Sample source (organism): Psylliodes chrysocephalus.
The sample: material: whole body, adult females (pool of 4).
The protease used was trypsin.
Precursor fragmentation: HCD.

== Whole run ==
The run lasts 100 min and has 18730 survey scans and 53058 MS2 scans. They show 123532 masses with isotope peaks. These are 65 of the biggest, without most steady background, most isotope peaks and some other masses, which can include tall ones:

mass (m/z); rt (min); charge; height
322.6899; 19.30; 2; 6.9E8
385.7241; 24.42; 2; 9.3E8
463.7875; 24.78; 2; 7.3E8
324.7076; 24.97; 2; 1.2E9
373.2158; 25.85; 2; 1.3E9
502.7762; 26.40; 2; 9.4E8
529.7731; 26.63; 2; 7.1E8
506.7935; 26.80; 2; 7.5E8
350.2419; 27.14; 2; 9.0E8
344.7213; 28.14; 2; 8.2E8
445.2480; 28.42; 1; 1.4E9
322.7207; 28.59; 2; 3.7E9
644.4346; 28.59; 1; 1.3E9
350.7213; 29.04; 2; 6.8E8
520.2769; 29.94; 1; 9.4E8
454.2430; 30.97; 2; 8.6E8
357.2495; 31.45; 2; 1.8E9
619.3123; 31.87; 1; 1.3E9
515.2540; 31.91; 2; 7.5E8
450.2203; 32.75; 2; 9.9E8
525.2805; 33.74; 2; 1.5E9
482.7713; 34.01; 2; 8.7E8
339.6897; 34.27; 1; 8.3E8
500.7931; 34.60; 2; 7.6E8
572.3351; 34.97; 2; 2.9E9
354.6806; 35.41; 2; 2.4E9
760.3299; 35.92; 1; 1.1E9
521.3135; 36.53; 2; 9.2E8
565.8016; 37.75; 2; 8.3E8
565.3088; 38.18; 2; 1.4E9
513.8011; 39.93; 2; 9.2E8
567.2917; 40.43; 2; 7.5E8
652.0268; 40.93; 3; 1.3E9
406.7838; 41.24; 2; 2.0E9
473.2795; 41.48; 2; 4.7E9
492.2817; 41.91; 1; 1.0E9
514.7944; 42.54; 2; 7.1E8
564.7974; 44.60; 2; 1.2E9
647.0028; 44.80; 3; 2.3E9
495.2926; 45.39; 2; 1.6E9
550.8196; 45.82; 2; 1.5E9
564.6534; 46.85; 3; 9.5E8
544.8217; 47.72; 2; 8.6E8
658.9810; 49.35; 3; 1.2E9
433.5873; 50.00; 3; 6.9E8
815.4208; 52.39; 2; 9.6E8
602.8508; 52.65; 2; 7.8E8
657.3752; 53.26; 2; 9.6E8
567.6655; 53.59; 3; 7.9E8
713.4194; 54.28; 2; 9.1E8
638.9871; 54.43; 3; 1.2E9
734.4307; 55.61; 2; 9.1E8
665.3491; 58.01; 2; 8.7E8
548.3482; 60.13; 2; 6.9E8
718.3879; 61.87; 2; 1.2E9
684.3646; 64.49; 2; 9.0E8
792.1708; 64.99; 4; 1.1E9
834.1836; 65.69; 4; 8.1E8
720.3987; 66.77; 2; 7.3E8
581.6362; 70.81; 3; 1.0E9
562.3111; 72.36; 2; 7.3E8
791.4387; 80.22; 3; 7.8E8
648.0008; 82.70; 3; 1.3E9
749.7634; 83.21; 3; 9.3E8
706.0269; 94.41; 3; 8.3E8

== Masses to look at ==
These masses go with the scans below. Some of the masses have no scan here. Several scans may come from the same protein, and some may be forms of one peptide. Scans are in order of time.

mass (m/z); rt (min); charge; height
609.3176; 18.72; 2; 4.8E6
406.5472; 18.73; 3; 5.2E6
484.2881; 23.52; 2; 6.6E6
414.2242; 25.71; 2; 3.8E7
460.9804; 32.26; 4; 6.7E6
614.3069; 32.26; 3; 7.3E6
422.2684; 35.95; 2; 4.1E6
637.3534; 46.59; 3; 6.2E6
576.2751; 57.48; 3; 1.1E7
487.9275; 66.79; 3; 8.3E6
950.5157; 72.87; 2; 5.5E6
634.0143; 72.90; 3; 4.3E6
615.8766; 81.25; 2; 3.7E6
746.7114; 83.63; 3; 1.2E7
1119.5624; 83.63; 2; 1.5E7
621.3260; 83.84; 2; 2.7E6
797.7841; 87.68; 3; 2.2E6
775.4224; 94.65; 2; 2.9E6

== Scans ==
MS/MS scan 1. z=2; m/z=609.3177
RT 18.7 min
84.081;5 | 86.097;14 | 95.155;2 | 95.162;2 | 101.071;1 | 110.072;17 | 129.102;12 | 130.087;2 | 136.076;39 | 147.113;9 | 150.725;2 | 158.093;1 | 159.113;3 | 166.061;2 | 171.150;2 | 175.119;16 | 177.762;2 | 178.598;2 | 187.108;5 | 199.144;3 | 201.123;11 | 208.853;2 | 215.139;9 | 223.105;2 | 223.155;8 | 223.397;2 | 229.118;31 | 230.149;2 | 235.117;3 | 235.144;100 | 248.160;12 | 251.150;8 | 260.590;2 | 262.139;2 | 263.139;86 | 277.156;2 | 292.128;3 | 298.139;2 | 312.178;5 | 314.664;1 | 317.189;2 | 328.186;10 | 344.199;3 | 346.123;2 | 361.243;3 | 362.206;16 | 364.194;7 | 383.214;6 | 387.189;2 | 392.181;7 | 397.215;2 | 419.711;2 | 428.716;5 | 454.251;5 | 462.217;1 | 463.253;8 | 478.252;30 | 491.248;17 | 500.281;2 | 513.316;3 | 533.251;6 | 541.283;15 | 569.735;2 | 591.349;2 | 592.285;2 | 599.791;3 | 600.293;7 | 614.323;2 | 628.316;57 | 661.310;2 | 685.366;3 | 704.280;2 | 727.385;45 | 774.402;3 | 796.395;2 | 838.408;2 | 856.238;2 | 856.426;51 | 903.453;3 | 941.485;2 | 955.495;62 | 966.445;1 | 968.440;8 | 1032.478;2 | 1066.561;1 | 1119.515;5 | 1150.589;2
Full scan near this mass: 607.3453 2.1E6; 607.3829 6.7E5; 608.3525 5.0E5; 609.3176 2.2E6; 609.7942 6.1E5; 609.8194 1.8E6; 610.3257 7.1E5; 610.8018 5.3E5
Proposed peptide: YVVEVSSAAHR
Confidence in the match: confident, 99%
Ions assigned:
a2	235.14
b2	263.14
y9	955.50
y6	628.32
y8	856.43
y7	727.39
Imm-Y	136.08
int VE	229.12
y9²⁺	478.25
b4	491.25
Imm-H	110.07
y1	175.12
b3	362.21
y5	541.28
int VE-CO	201.12
int VVE	328.19
a4	463.25
y7²⁺	364.19
y3	383.21
y8²⁺	428.72
y2	312.18
y4	454.25
b3-H2O	344.20
int VV	199.14
y5-H2O²⁺	262.14
y8-H2O	838.41
int VV-CO	171.15
y8-H2O²⁺	419.71
y6²⁺	314.66
y1-NH3	158.09
Further peaks fit a co-eluting peptide: VSEELQAAEDK, 2+, precursor 609.80. Ions: y1 147.11, b2 187.11, y4 462.22, y6 661.31, y7 774.40, y9 1032.48, y10 1119.52

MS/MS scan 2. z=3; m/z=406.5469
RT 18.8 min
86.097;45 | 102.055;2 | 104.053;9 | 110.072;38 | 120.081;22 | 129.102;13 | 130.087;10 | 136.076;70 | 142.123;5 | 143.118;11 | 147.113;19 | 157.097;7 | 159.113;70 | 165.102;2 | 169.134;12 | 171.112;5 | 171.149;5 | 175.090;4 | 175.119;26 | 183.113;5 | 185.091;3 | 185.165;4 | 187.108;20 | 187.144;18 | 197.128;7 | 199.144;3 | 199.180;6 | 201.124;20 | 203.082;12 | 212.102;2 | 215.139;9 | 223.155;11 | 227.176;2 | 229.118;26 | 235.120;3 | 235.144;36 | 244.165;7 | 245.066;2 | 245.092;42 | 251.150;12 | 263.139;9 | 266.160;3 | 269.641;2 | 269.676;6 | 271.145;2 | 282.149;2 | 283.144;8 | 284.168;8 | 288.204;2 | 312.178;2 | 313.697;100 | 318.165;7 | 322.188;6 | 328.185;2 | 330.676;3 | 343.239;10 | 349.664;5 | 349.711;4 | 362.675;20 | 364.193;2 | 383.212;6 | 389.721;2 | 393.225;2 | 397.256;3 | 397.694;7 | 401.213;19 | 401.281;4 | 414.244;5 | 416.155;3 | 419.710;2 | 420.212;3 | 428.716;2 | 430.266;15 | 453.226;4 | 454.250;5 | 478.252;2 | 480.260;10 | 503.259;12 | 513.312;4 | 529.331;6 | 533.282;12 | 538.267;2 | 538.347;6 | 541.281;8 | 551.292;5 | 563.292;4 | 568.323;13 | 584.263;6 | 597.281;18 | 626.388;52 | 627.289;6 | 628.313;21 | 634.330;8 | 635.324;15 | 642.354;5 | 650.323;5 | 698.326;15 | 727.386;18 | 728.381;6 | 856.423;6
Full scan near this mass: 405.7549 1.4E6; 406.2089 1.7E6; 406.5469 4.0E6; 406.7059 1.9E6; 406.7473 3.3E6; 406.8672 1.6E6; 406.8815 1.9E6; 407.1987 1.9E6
The same neutral mass as scan 1, at another charge and at about the same time. The peaks in common include that scan's y4, y5, y6, y7, y7²⁺, y8, y8²⁺ and y9²⁺.
Proposed peptide: YVVEVSSAAHR
Confidence in the match: confident, 99%
Ions assigned:
Imm-Y	136.08
Imm-H	110.07
a2	235.14
y1	175.12
y6	628.31
y7	727.39
b2	263.14
y5	541.28
y3	383.21
y8	856.42
y4	454.25
y8-H2O²⁺	419.71
Imm-E	102.06
y8²⁺	428.72
y9²⁺	478.25
y5²⁺	271.15
y7²⁺	364.19
int VVE	328.19
y2	312.18
Further peaks fit a co-eluting peptide: HLAMMPHPER, 3+, precursor 406.87. Ions: b2 251.15, b3 322.19, y3 401.21, b4 453.23, b5 584.26, y5 635.32

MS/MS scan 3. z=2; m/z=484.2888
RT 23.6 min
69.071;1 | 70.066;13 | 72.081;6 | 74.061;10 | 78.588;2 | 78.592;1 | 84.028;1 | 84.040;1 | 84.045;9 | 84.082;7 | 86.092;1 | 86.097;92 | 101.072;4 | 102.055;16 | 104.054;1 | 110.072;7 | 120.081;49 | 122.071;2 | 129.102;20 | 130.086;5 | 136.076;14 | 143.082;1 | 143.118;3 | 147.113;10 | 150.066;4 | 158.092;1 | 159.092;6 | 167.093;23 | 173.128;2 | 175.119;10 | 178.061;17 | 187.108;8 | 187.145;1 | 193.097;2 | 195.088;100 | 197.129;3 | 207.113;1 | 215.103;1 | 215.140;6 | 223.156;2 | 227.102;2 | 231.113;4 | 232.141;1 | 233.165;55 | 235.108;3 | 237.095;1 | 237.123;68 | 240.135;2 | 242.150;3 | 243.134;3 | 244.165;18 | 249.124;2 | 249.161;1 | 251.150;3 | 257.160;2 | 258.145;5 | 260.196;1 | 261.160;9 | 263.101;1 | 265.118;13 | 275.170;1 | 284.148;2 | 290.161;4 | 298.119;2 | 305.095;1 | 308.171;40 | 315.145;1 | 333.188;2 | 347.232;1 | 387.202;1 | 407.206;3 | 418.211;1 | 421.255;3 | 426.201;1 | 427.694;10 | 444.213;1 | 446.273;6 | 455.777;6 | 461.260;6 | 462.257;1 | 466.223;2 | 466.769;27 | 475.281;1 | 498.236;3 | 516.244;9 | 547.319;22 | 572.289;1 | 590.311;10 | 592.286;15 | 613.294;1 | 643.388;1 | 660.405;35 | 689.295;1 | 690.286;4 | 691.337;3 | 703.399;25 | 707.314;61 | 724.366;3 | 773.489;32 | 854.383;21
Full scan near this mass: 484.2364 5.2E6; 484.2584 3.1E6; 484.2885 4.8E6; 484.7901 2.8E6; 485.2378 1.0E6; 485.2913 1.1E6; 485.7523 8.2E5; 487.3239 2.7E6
Proposed peptide: GHLLTLTGR
Confidence in the match: confident, 99%
Ions assigned:
b2	195.09
Imm-L/I	86.10
b3	308.17
y6	660.41
y7	773.49
a2	167.09
y5	547.32
Imm-T	74.06
y1	175.12
Imm-H	110.07
y8²⁺	455.78
y4	446.27
b3-H2O	290.16
b4	421.26
y3	333.19
y2	232.14
parent-H2O²⁺	475.28
y1-NH3	158.09

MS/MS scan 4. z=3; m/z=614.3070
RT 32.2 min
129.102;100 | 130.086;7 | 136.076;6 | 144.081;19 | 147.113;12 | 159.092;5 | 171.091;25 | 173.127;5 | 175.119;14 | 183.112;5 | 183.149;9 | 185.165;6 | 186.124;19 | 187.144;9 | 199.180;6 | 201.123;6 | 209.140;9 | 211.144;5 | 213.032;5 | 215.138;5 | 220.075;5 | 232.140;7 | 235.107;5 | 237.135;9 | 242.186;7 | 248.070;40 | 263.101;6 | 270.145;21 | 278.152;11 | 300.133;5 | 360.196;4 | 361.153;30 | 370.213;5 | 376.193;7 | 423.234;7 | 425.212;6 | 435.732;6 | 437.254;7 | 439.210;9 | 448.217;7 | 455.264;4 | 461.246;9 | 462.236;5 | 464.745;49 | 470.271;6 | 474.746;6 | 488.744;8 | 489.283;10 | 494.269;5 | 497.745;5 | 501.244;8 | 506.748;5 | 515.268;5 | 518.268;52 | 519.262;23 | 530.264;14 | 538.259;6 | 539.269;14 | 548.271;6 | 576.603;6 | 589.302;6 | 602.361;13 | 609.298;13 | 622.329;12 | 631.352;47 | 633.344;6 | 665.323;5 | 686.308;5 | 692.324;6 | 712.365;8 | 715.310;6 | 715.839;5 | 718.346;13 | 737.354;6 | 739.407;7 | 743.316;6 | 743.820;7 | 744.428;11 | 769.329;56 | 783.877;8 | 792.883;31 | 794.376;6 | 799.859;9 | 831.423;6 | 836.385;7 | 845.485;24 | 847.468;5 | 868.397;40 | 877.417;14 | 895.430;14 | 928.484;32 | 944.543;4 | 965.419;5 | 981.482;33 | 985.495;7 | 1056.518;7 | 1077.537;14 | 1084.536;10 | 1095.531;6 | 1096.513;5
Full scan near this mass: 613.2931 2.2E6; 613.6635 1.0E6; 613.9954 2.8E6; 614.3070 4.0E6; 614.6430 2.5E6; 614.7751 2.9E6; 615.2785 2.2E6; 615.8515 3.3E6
Proposed peptide: AGKPGTSWADMHLLSNR
Confidence in the match: probable, 90%
Ions assigned:
y14²⁺	792.88
y1	175.12
y5	602.36
y4	489.28
y14-H2O²⁺	783.88
y8	985.50
y3	376.19
y6	739.41
y9	1056.52
y7²⁺	435.73
y12²⁺	715.84
b6-H2O	494.27
Imm-W	159.09
y6²⁺	370.21
y11²⁺	665.32

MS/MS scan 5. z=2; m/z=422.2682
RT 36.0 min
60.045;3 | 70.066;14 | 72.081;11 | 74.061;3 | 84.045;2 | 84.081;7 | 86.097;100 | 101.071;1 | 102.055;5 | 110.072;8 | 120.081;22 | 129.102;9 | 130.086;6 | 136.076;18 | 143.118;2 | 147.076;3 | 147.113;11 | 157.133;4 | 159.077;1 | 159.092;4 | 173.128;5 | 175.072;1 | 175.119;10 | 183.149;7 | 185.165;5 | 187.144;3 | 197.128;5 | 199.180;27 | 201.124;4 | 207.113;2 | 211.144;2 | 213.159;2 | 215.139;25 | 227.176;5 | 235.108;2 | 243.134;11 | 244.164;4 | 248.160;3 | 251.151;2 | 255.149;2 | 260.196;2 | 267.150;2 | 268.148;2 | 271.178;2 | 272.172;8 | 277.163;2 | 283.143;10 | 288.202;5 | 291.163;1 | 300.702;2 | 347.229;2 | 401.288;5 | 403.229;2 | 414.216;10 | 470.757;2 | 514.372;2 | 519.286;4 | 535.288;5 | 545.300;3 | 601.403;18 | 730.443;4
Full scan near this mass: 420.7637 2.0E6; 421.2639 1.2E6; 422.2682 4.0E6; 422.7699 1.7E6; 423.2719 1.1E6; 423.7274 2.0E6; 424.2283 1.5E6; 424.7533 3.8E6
Proposed peptide: LESLILR
Confidence in the match: confident, 99%
Ions assigned:
Imm-L/I	86.10
int LI-CO	199.18
a2	215.14
y5	601.40
b2	243.13
y1	175.12
y3	401.29
Imm-E	102.06
int LI	227.18
y2	288.20
int SL-CO	173.13
int SL	201.12
y6	730.44
Imm-S	60.05
Imm-E-H2O	84.05
y4	514.37
y2-NH3	271.18

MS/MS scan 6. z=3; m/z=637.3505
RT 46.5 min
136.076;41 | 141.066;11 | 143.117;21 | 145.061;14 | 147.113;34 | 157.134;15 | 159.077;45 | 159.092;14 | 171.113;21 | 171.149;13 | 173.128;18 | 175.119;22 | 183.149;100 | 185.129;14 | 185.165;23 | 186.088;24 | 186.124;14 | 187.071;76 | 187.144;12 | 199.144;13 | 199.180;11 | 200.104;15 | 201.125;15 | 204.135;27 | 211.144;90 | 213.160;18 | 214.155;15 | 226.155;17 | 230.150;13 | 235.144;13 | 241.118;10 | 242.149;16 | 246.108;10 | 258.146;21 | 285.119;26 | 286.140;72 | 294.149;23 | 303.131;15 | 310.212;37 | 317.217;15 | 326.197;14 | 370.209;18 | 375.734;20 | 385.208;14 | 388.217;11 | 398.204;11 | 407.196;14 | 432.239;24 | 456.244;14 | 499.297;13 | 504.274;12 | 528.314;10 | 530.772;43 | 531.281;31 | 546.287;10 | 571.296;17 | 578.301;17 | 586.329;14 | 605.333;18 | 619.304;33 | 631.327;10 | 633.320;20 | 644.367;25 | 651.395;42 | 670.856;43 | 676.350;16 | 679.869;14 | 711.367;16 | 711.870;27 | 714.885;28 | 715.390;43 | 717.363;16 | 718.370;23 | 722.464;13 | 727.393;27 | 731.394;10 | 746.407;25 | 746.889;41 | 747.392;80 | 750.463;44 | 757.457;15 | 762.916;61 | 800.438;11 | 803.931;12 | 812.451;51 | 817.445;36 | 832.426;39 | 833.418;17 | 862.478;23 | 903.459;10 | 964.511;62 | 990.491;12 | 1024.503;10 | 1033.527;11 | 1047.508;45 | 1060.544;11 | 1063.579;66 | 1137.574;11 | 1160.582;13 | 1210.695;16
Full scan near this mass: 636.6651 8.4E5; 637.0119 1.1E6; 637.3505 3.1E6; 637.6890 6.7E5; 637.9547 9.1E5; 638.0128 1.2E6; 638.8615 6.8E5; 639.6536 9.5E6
Proposed peptide: GRPGGLLVLGSANVDESLR
Confidence in the match: confident, 98%
Ions assigned:
y15-H2O²⁺	762.92
y10	1047.51
b8	750.46
b7	651.40
y7	832.43
y5	619.30
y6	718.37
y1	175.12
b8²⁺	375.73
b7²⁺	326.20
a8	722.46
y11	1160.58
y4	504.27
y9	990.49
y16²⁺	800.44
y8	903.46

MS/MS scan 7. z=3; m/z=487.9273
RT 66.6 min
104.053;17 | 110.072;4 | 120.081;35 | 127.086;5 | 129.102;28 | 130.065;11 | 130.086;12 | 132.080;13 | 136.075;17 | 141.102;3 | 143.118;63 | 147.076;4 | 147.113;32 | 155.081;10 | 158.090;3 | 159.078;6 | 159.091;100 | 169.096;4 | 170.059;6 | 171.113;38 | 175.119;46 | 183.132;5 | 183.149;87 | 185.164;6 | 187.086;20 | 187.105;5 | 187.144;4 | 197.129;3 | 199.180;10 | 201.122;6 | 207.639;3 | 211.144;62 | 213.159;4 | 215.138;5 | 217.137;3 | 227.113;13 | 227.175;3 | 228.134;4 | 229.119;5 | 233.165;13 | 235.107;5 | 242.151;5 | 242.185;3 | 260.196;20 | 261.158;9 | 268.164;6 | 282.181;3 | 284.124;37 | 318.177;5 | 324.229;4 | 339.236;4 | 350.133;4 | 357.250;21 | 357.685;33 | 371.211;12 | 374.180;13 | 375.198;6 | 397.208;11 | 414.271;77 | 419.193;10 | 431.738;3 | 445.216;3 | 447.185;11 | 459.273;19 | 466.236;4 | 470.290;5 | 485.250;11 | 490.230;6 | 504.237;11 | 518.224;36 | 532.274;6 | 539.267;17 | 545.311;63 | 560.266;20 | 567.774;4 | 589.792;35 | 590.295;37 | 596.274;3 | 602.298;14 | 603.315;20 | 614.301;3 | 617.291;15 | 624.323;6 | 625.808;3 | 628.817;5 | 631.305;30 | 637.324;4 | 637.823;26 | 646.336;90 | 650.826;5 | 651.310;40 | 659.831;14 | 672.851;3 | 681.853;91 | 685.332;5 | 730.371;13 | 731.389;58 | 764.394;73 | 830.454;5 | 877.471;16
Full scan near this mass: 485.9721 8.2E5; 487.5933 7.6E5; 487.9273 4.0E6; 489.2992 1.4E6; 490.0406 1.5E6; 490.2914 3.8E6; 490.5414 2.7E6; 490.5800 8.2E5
Proposed peptide: LPADYAVWMGPLK at M+1
Confidence in the match: confident, 99%
Ions assigned:
Imm-W	159.09
a2	183.15
y4	414.27
int AV-CO	143.12
y5	545.31
b2	211.14
y6	731.39
int AV	171.11
int PAD	284.12
y10²⁺	590.30
int PADYA	518.22
y6-NH3²⁺	357.69
y1	147.11
b6	631.31
y1-H2O	129.10
y3	357.25
a6	603.32
b5	560.27
y2	260.20
Imm-Y	136.08
Imm-M	104.05
int PADYAV	617.29
b7	730.37
y1-NH3	130.09
int PADY	447.19
b4	397.21
int GP	155.08
a5	532.27
int GPL	268.16
int GP-CO	127.09
int YA	235.11
y7	830.45
int PA	169.10
int ADY	350.13
y3-H2O	339.24
y2-H2O	242.19
b3	282.18
y11²⁺	625.81
y4²⁺	207.64
int PA-CO	141.10

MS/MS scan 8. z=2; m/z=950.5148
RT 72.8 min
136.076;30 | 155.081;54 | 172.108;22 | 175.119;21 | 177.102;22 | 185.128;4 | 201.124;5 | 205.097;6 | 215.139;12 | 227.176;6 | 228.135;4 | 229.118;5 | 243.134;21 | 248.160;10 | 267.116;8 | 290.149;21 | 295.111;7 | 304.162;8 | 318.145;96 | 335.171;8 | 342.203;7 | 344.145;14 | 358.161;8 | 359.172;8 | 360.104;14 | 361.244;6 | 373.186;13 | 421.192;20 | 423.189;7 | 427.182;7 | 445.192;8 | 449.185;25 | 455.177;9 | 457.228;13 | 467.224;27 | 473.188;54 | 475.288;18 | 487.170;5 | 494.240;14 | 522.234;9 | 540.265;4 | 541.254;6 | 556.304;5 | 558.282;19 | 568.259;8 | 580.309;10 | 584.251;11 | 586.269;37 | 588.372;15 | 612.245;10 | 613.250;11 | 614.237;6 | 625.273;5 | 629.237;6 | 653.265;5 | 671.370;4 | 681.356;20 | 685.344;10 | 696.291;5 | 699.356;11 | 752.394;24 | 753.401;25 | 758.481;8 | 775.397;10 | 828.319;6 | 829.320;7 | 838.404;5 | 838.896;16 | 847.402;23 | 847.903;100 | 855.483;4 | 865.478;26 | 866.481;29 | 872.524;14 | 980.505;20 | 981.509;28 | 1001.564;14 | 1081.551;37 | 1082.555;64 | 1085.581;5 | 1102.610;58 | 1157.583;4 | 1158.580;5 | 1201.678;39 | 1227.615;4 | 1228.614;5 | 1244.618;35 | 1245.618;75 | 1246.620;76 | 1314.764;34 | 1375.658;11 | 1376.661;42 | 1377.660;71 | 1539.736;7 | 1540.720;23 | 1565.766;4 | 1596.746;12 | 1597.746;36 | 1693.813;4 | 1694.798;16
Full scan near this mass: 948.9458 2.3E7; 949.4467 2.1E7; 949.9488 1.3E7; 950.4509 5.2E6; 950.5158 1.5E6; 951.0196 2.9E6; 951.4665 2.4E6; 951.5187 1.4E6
Proposed peptide: IEDDILVTENGIINLTK
Confidence in the match: confident, 99%
Ions assigned:
y10	1102.61
b4	473.19
y11	1201.68
b5	586.27
y12	1314.76
b2	243.13
y4	475.29
y5	588.37
int EDD	360.10
y9	1001.56
int DDI	344.15
y8	872.52
int DDIL	457.23
a2	215.14
b6	699.36
y2	248.16
b4-H2O	455.18
y7	758.48
b3	358.16
b5-H2O	568.26
a4	445.19
int DIL	342.20
y3	361.24
y10-NH3	1085.58
Further peaks fit a co-eluting peptide: GFPGYMYTDLATIYER, 2+, precursor 948.95. Ions: y1 175.12, b2 205.10, y2 304.16, b4 359.17, y3 467.22, b5 522.23, y4 580.31, y5 681.36, y6 752.39, y7 865.48, y8 980.51, y9 1081.55, y10 1244.62, y11 1375.66

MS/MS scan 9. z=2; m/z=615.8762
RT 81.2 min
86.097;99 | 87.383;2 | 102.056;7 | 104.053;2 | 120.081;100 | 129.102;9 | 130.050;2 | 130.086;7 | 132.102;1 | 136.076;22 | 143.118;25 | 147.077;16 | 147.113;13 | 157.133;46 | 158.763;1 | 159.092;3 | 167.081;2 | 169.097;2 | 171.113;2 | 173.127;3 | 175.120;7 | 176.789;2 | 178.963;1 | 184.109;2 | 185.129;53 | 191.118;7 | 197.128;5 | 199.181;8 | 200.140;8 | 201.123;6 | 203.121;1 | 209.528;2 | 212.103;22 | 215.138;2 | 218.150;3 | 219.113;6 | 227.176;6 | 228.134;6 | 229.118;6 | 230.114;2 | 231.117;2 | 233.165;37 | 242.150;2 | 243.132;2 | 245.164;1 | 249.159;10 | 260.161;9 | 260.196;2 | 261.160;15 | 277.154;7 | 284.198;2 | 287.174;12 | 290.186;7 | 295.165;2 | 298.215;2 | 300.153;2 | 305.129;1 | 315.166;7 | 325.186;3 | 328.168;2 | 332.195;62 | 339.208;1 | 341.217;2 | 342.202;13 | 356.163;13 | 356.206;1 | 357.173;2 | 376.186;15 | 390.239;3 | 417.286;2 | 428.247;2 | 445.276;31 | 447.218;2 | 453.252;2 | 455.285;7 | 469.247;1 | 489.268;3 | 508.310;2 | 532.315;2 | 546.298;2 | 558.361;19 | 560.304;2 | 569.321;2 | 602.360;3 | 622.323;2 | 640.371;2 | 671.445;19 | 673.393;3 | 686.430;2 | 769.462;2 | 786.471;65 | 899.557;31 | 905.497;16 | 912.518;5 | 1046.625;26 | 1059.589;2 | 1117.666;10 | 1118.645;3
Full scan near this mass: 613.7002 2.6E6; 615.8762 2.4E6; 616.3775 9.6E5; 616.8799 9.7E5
Proposed peptide: LAFLDLLLNAK
Confidence in the match: possible, 50%
Could also be: LAFLDLLINAK - possible, 50%
The sequence fits with Ile and with Leu.
Ions assigned (top candidate):
Imm-F	120.08
Imm-L/I	86.10
b7	786.47
b3	332.20
b2	185.13
a2	157.13
int FL-CO	233.17
b8	899.56
b4	445.28
y9	1046.63
y6	671.45
y5	558.36
int FLD	376.19
int FL	261.16
int LDL	342.20
y1	147.11
y10	1117.67
y1-H2O	129.10
int LL-CO	199.18
y2-H2O	200.14
y3-NH3	315.17
int LDLL	455.29
int AF-CO	191.12
y1-NH3	130.09
int LD	229.12
int AF	219.11
y2-NH3	201.12
int LL	227.18
int LN	228.13
y2	218.15
int FLDL	489.27
b6	673.39
b5	560.30
y4-NH3	428.25
int LLN	341.22
a4	417.29
a5	532.32

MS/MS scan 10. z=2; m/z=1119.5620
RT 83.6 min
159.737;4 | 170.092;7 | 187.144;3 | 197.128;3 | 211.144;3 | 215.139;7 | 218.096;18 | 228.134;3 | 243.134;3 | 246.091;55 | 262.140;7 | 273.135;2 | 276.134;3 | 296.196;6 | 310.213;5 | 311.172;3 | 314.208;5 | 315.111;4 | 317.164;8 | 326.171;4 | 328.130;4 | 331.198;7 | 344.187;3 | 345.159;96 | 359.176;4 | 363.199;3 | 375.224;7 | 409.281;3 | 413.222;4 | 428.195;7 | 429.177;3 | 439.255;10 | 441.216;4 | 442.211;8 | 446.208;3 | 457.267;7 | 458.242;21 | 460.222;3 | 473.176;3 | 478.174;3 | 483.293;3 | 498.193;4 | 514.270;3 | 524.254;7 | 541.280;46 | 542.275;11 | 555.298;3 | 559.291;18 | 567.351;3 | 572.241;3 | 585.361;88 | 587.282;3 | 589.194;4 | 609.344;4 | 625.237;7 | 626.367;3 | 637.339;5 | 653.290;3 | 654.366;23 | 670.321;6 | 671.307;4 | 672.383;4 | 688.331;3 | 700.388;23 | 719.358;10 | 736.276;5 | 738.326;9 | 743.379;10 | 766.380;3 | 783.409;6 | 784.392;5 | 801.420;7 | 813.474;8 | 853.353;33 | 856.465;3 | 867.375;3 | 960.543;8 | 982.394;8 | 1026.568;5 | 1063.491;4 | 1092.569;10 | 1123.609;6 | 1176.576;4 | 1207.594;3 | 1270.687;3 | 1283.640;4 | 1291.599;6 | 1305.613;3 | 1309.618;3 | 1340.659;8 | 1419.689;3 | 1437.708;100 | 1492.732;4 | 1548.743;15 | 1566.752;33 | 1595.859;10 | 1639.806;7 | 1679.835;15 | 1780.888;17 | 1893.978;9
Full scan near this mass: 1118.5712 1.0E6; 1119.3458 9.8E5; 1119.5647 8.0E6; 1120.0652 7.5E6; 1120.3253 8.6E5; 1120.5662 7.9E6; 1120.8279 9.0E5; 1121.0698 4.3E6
Proposed peptide: NMVLTIEPGC[Carbamidomethyl]YFIDPLLDK
Confidence in the match: confident, 99%
Ions assigned:
y12	1437.71
b3	345.16
y5	585.36
b2	246.09
b5-H2O	541.28
y13	1566.75
y6	700.39
b6-H2O	654.37
b4	458.24
b5	559.29
a2	218.10
y15	1780.89
y13-H2O	1548.74
y14	1679.84
y12²⁺	719.36
int IDPL	439.26
y16	1893.98
int PGC[Carbamidomethyl]YFI	738.33
a3	317.16
y11	1340.66
y8	960.54
y7	813.47
int LTIE	457.27
y2	262.14
y3	375.22
int LT	215.14
b7	801.42
b7-H2O	783.41
y9	1123.61
int VLT-H2O	296.20
b7-NH3	784.39
int VLT	314.21
y10	1283.64
int IDP	326.17
b3-NH3	328.13
int PGC[Carbamidomethyl]	315.11
b4-NH3	441.22
b6	672.38
int IE	243.13
y5-H2O	567.35
int PGC[Carbamidomethyl]Y	478.17
int LT-CO	187.14
y12-H2O	1419.69
int PL	211.14
int LT-H2O	197.13

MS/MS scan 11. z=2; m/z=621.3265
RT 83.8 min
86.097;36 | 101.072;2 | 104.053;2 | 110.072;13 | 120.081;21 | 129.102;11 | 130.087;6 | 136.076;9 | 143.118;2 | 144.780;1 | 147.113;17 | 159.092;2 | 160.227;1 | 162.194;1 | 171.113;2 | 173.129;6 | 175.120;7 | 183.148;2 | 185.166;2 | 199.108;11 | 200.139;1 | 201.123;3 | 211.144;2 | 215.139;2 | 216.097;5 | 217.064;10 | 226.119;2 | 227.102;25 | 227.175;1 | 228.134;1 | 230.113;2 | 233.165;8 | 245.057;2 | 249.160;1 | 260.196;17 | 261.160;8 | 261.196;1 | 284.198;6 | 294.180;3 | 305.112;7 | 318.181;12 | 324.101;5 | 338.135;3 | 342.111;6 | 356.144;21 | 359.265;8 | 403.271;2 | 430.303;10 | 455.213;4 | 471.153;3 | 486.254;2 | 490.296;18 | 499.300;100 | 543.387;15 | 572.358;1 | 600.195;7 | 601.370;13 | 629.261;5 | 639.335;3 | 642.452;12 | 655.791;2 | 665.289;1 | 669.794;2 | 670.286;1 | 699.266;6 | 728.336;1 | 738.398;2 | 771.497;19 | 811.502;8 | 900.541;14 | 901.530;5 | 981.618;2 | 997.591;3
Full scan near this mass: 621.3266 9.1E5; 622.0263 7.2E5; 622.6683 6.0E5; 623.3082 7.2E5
Proposed peptide: C[Pyro-carbamidomethyl]TPEEVLAVLK
Confidence in the match: likely, 75%
Ions assigned:
y9²⁺	499.30
Imm-L/I	86.10
int PE	227.10
int PEE	356.14
y7	771.50
y9-H2O²⁺	490.30
y1	147.11
y2	260.20
y5	543.39
y8	900.54
y6	642.45
y1-H2O	129.10
int TP	199.11
y4	430.30
a2	217.06
y3	359.27
b5	600.20
int VLA	284.20
b3	342.11
b6	699.27
y1-NH3	130.09
b3-H2O	324.10
int PEEV	455.21
y9	997.59
int PEEVLA	639.34
b4	471.15
int PEE-H2O	338.14
b2	245.06
int AV	171.11
int AV-CO	143.12

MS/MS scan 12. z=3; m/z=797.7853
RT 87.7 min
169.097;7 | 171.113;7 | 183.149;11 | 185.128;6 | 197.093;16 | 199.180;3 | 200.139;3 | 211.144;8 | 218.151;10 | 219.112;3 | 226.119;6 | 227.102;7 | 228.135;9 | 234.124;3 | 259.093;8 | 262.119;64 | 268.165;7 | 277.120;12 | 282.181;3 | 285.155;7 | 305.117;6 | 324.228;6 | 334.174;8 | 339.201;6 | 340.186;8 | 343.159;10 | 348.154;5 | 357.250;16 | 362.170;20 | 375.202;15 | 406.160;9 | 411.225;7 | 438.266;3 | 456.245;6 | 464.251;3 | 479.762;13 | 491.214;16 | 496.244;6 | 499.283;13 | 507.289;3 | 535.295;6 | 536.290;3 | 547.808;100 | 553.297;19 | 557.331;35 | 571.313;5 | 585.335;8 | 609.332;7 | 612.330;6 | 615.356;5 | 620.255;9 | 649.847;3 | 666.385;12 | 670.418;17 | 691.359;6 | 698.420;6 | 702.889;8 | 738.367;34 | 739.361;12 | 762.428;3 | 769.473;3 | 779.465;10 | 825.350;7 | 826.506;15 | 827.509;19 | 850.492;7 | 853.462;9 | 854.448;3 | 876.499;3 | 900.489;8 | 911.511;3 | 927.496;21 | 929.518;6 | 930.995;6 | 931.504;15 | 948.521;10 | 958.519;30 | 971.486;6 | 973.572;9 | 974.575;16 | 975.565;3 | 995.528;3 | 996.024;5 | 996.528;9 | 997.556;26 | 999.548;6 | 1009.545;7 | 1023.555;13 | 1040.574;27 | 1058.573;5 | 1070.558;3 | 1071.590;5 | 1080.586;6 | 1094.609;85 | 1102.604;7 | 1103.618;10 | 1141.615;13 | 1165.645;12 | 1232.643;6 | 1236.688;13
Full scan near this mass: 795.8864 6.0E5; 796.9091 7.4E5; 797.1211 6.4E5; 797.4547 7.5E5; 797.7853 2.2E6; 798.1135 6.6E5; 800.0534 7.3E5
Proposed peptide: FNLPILNDIIAAPPTAELEPLK at M+2
Confidence in the match: confident, 98%
Ions assigned:
y10²⁺	547.81
y10	1094.61
b2	262.12
b9	1040.57
y9	997.56
b8	927.50
int PILND	553.30
y3	357.25
b3	375.20
y12	1236.69
y9²⁺	499.28
b9-NH3	1023.56
y11	1165.65
y13-H2O²⁺	666.39
int LND	343.16
int LEP	340.19
b5	585.34
int ILND	456.25
int LPI	324.23
b6	698.42
a2	234.12

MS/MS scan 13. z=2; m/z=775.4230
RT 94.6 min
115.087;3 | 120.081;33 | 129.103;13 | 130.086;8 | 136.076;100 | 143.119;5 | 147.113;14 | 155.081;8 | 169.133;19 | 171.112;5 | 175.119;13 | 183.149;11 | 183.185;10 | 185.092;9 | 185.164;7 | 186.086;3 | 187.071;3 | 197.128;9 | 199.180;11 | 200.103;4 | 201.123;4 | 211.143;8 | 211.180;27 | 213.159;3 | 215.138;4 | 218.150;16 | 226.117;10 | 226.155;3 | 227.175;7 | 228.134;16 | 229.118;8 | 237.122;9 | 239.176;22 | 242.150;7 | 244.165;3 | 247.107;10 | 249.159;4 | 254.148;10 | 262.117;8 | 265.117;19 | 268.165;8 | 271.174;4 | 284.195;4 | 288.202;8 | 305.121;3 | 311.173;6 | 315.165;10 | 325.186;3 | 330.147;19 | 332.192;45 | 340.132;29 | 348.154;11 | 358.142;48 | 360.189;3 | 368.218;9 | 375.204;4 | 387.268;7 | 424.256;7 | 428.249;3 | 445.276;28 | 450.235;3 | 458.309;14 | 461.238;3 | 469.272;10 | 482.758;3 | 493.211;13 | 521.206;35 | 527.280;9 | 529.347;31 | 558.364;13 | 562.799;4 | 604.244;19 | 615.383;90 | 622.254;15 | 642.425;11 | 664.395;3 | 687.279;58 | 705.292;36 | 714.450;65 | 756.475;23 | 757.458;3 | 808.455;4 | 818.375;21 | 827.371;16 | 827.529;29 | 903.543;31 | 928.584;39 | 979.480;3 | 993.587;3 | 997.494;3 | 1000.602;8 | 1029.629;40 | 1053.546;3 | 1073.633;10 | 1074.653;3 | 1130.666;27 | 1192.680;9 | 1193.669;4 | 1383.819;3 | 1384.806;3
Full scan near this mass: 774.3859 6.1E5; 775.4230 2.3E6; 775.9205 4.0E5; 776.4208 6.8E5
Proposed peptide: C[Pyro-carbamidomethyl]TIYTTLVGLLNAK
Confidence in the match: possible, 40%
Ions assigned:
Imm-Y	136.08
y6	615.38
y7	714.45
b3	358.14
y3	332.19
y10	1029.63
y9	928.58
b6-H2O	705.29
b4	521.21
y8	827.53
b3-H2O	340.13
y4	445.28
b7-H2O	818.38
a3	330.15
b5-H2O	604.24
int YT	265.12
int LN	228.13
y2	218.15
b5	622.25
y1	147.11
y5	558.36
a4	493.21
y1-H2O	129.10
int LL-CO	199.18
int YT-H2O	247.11
y3-NH3	315.17
int YT-CO	237.12
int TI-H2O	197.13
y1-NH3	130.09
int LV-CO	185.16
int LL	227.18
int GL-CO	143.12
int GL	171.11
int TI	215.14
y2-NH3	201.12
int GLL	284.20
y4-NH3	428.25
int LV	213.16
int NA	186.09

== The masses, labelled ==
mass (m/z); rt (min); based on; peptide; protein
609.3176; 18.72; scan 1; YVVEVSSAAHR; Xaa-Pro dipeptidase (A0A9P0CH63)
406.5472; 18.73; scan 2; YVVEVSSAAHR; Xaa-Pro dipeptidase (A0A9P0CH63)
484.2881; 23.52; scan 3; GHLLTLTGR; Xaa-Pro dipeptidase (A0A9P0CH63)
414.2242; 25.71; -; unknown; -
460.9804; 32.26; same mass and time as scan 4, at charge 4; AGKPGTSWADMHLLSNR; Xaa-Pro dipeptidase (A0A9P0CH63)
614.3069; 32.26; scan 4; AGKPGTSWADMHLLSNR; Xaa-Pro dipeptidase (A0A9P0CH63)
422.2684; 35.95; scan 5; LESLILR; Nuclear cap-binding protein subunit 1 (A0A9P0G335)
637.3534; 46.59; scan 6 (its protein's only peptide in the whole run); GRPGGLLVLGSANVDESLR; Glutamine-dependent NAD(+) synthetase (A0A9P0GBB6) (rests on one peptide)
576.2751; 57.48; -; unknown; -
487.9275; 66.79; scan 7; LPADYAVWMGPLK at M+1; Xaa-Pro dipeptidase (A0A9P0CH63)
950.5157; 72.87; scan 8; IEDDILVTENGIINLTK; Xaa-Pro dipeptidase (A0A9P0CH63)
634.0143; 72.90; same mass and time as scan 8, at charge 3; IEDDILVTENGIINLTK; Xaa-Pro dipeptidase (A0A9P0CH63)
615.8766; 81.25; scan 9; LAFLDLLLNAK (I or L uncertain); Cytochrome P450 (A0A9P0DES3)
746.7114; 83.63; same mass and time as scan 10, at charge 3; NMVLTIEPGC[Carbamidomethyl]YFIDPLLDK; Xaa-Pro dipeptidase (A0A9P0CH63)
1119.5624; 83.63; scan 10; NMVLTIEPGC[Carbamidomethyl]YFIDPLLDK; Xaa-Pro dipeptidase (A0A9P0CH63)
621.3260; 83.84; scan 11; C[Pyro-carbamidomethyl]TPEEVLAVLK (uncertain); Nuclear cap-binding protein subunit 1 (A0A9P0G335), if the peptide is right
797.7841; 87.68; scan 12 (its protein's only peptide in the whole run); FNLPILNDIIAAPPTAELEPLK at M+2; Glutamine-dependent NAD(+) synthetase (A0A9P0GBB6) (rests on one peptide)
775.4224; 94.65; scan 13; C[Pyro-carbamidomethyl]TIYTTLVGLLNAK (only a guess); Nuclear cap-binding protein subunit 1 (A0A9P0G335), if the peptide is right

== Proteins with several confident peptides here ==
- Scans 1, 2, 3, 4, 7, 8 and 10: 6 peptides of Xaa-Pro dipeptidase (PSYICH_LOCUS4536, A0A9P0CH63). These scans cover residues 100-112, 142-150, 197-207, 319-335, 407-425 and 452-468 of its 490 residues.
- Scans 6 and 12: 2 peptides of Glutamine-dependent NAD(+) synthetase (PSYICH_LOCUS4963, A0A9P0GBB6). These scans cover residues 256-274 and 309-330 of its 477 residues.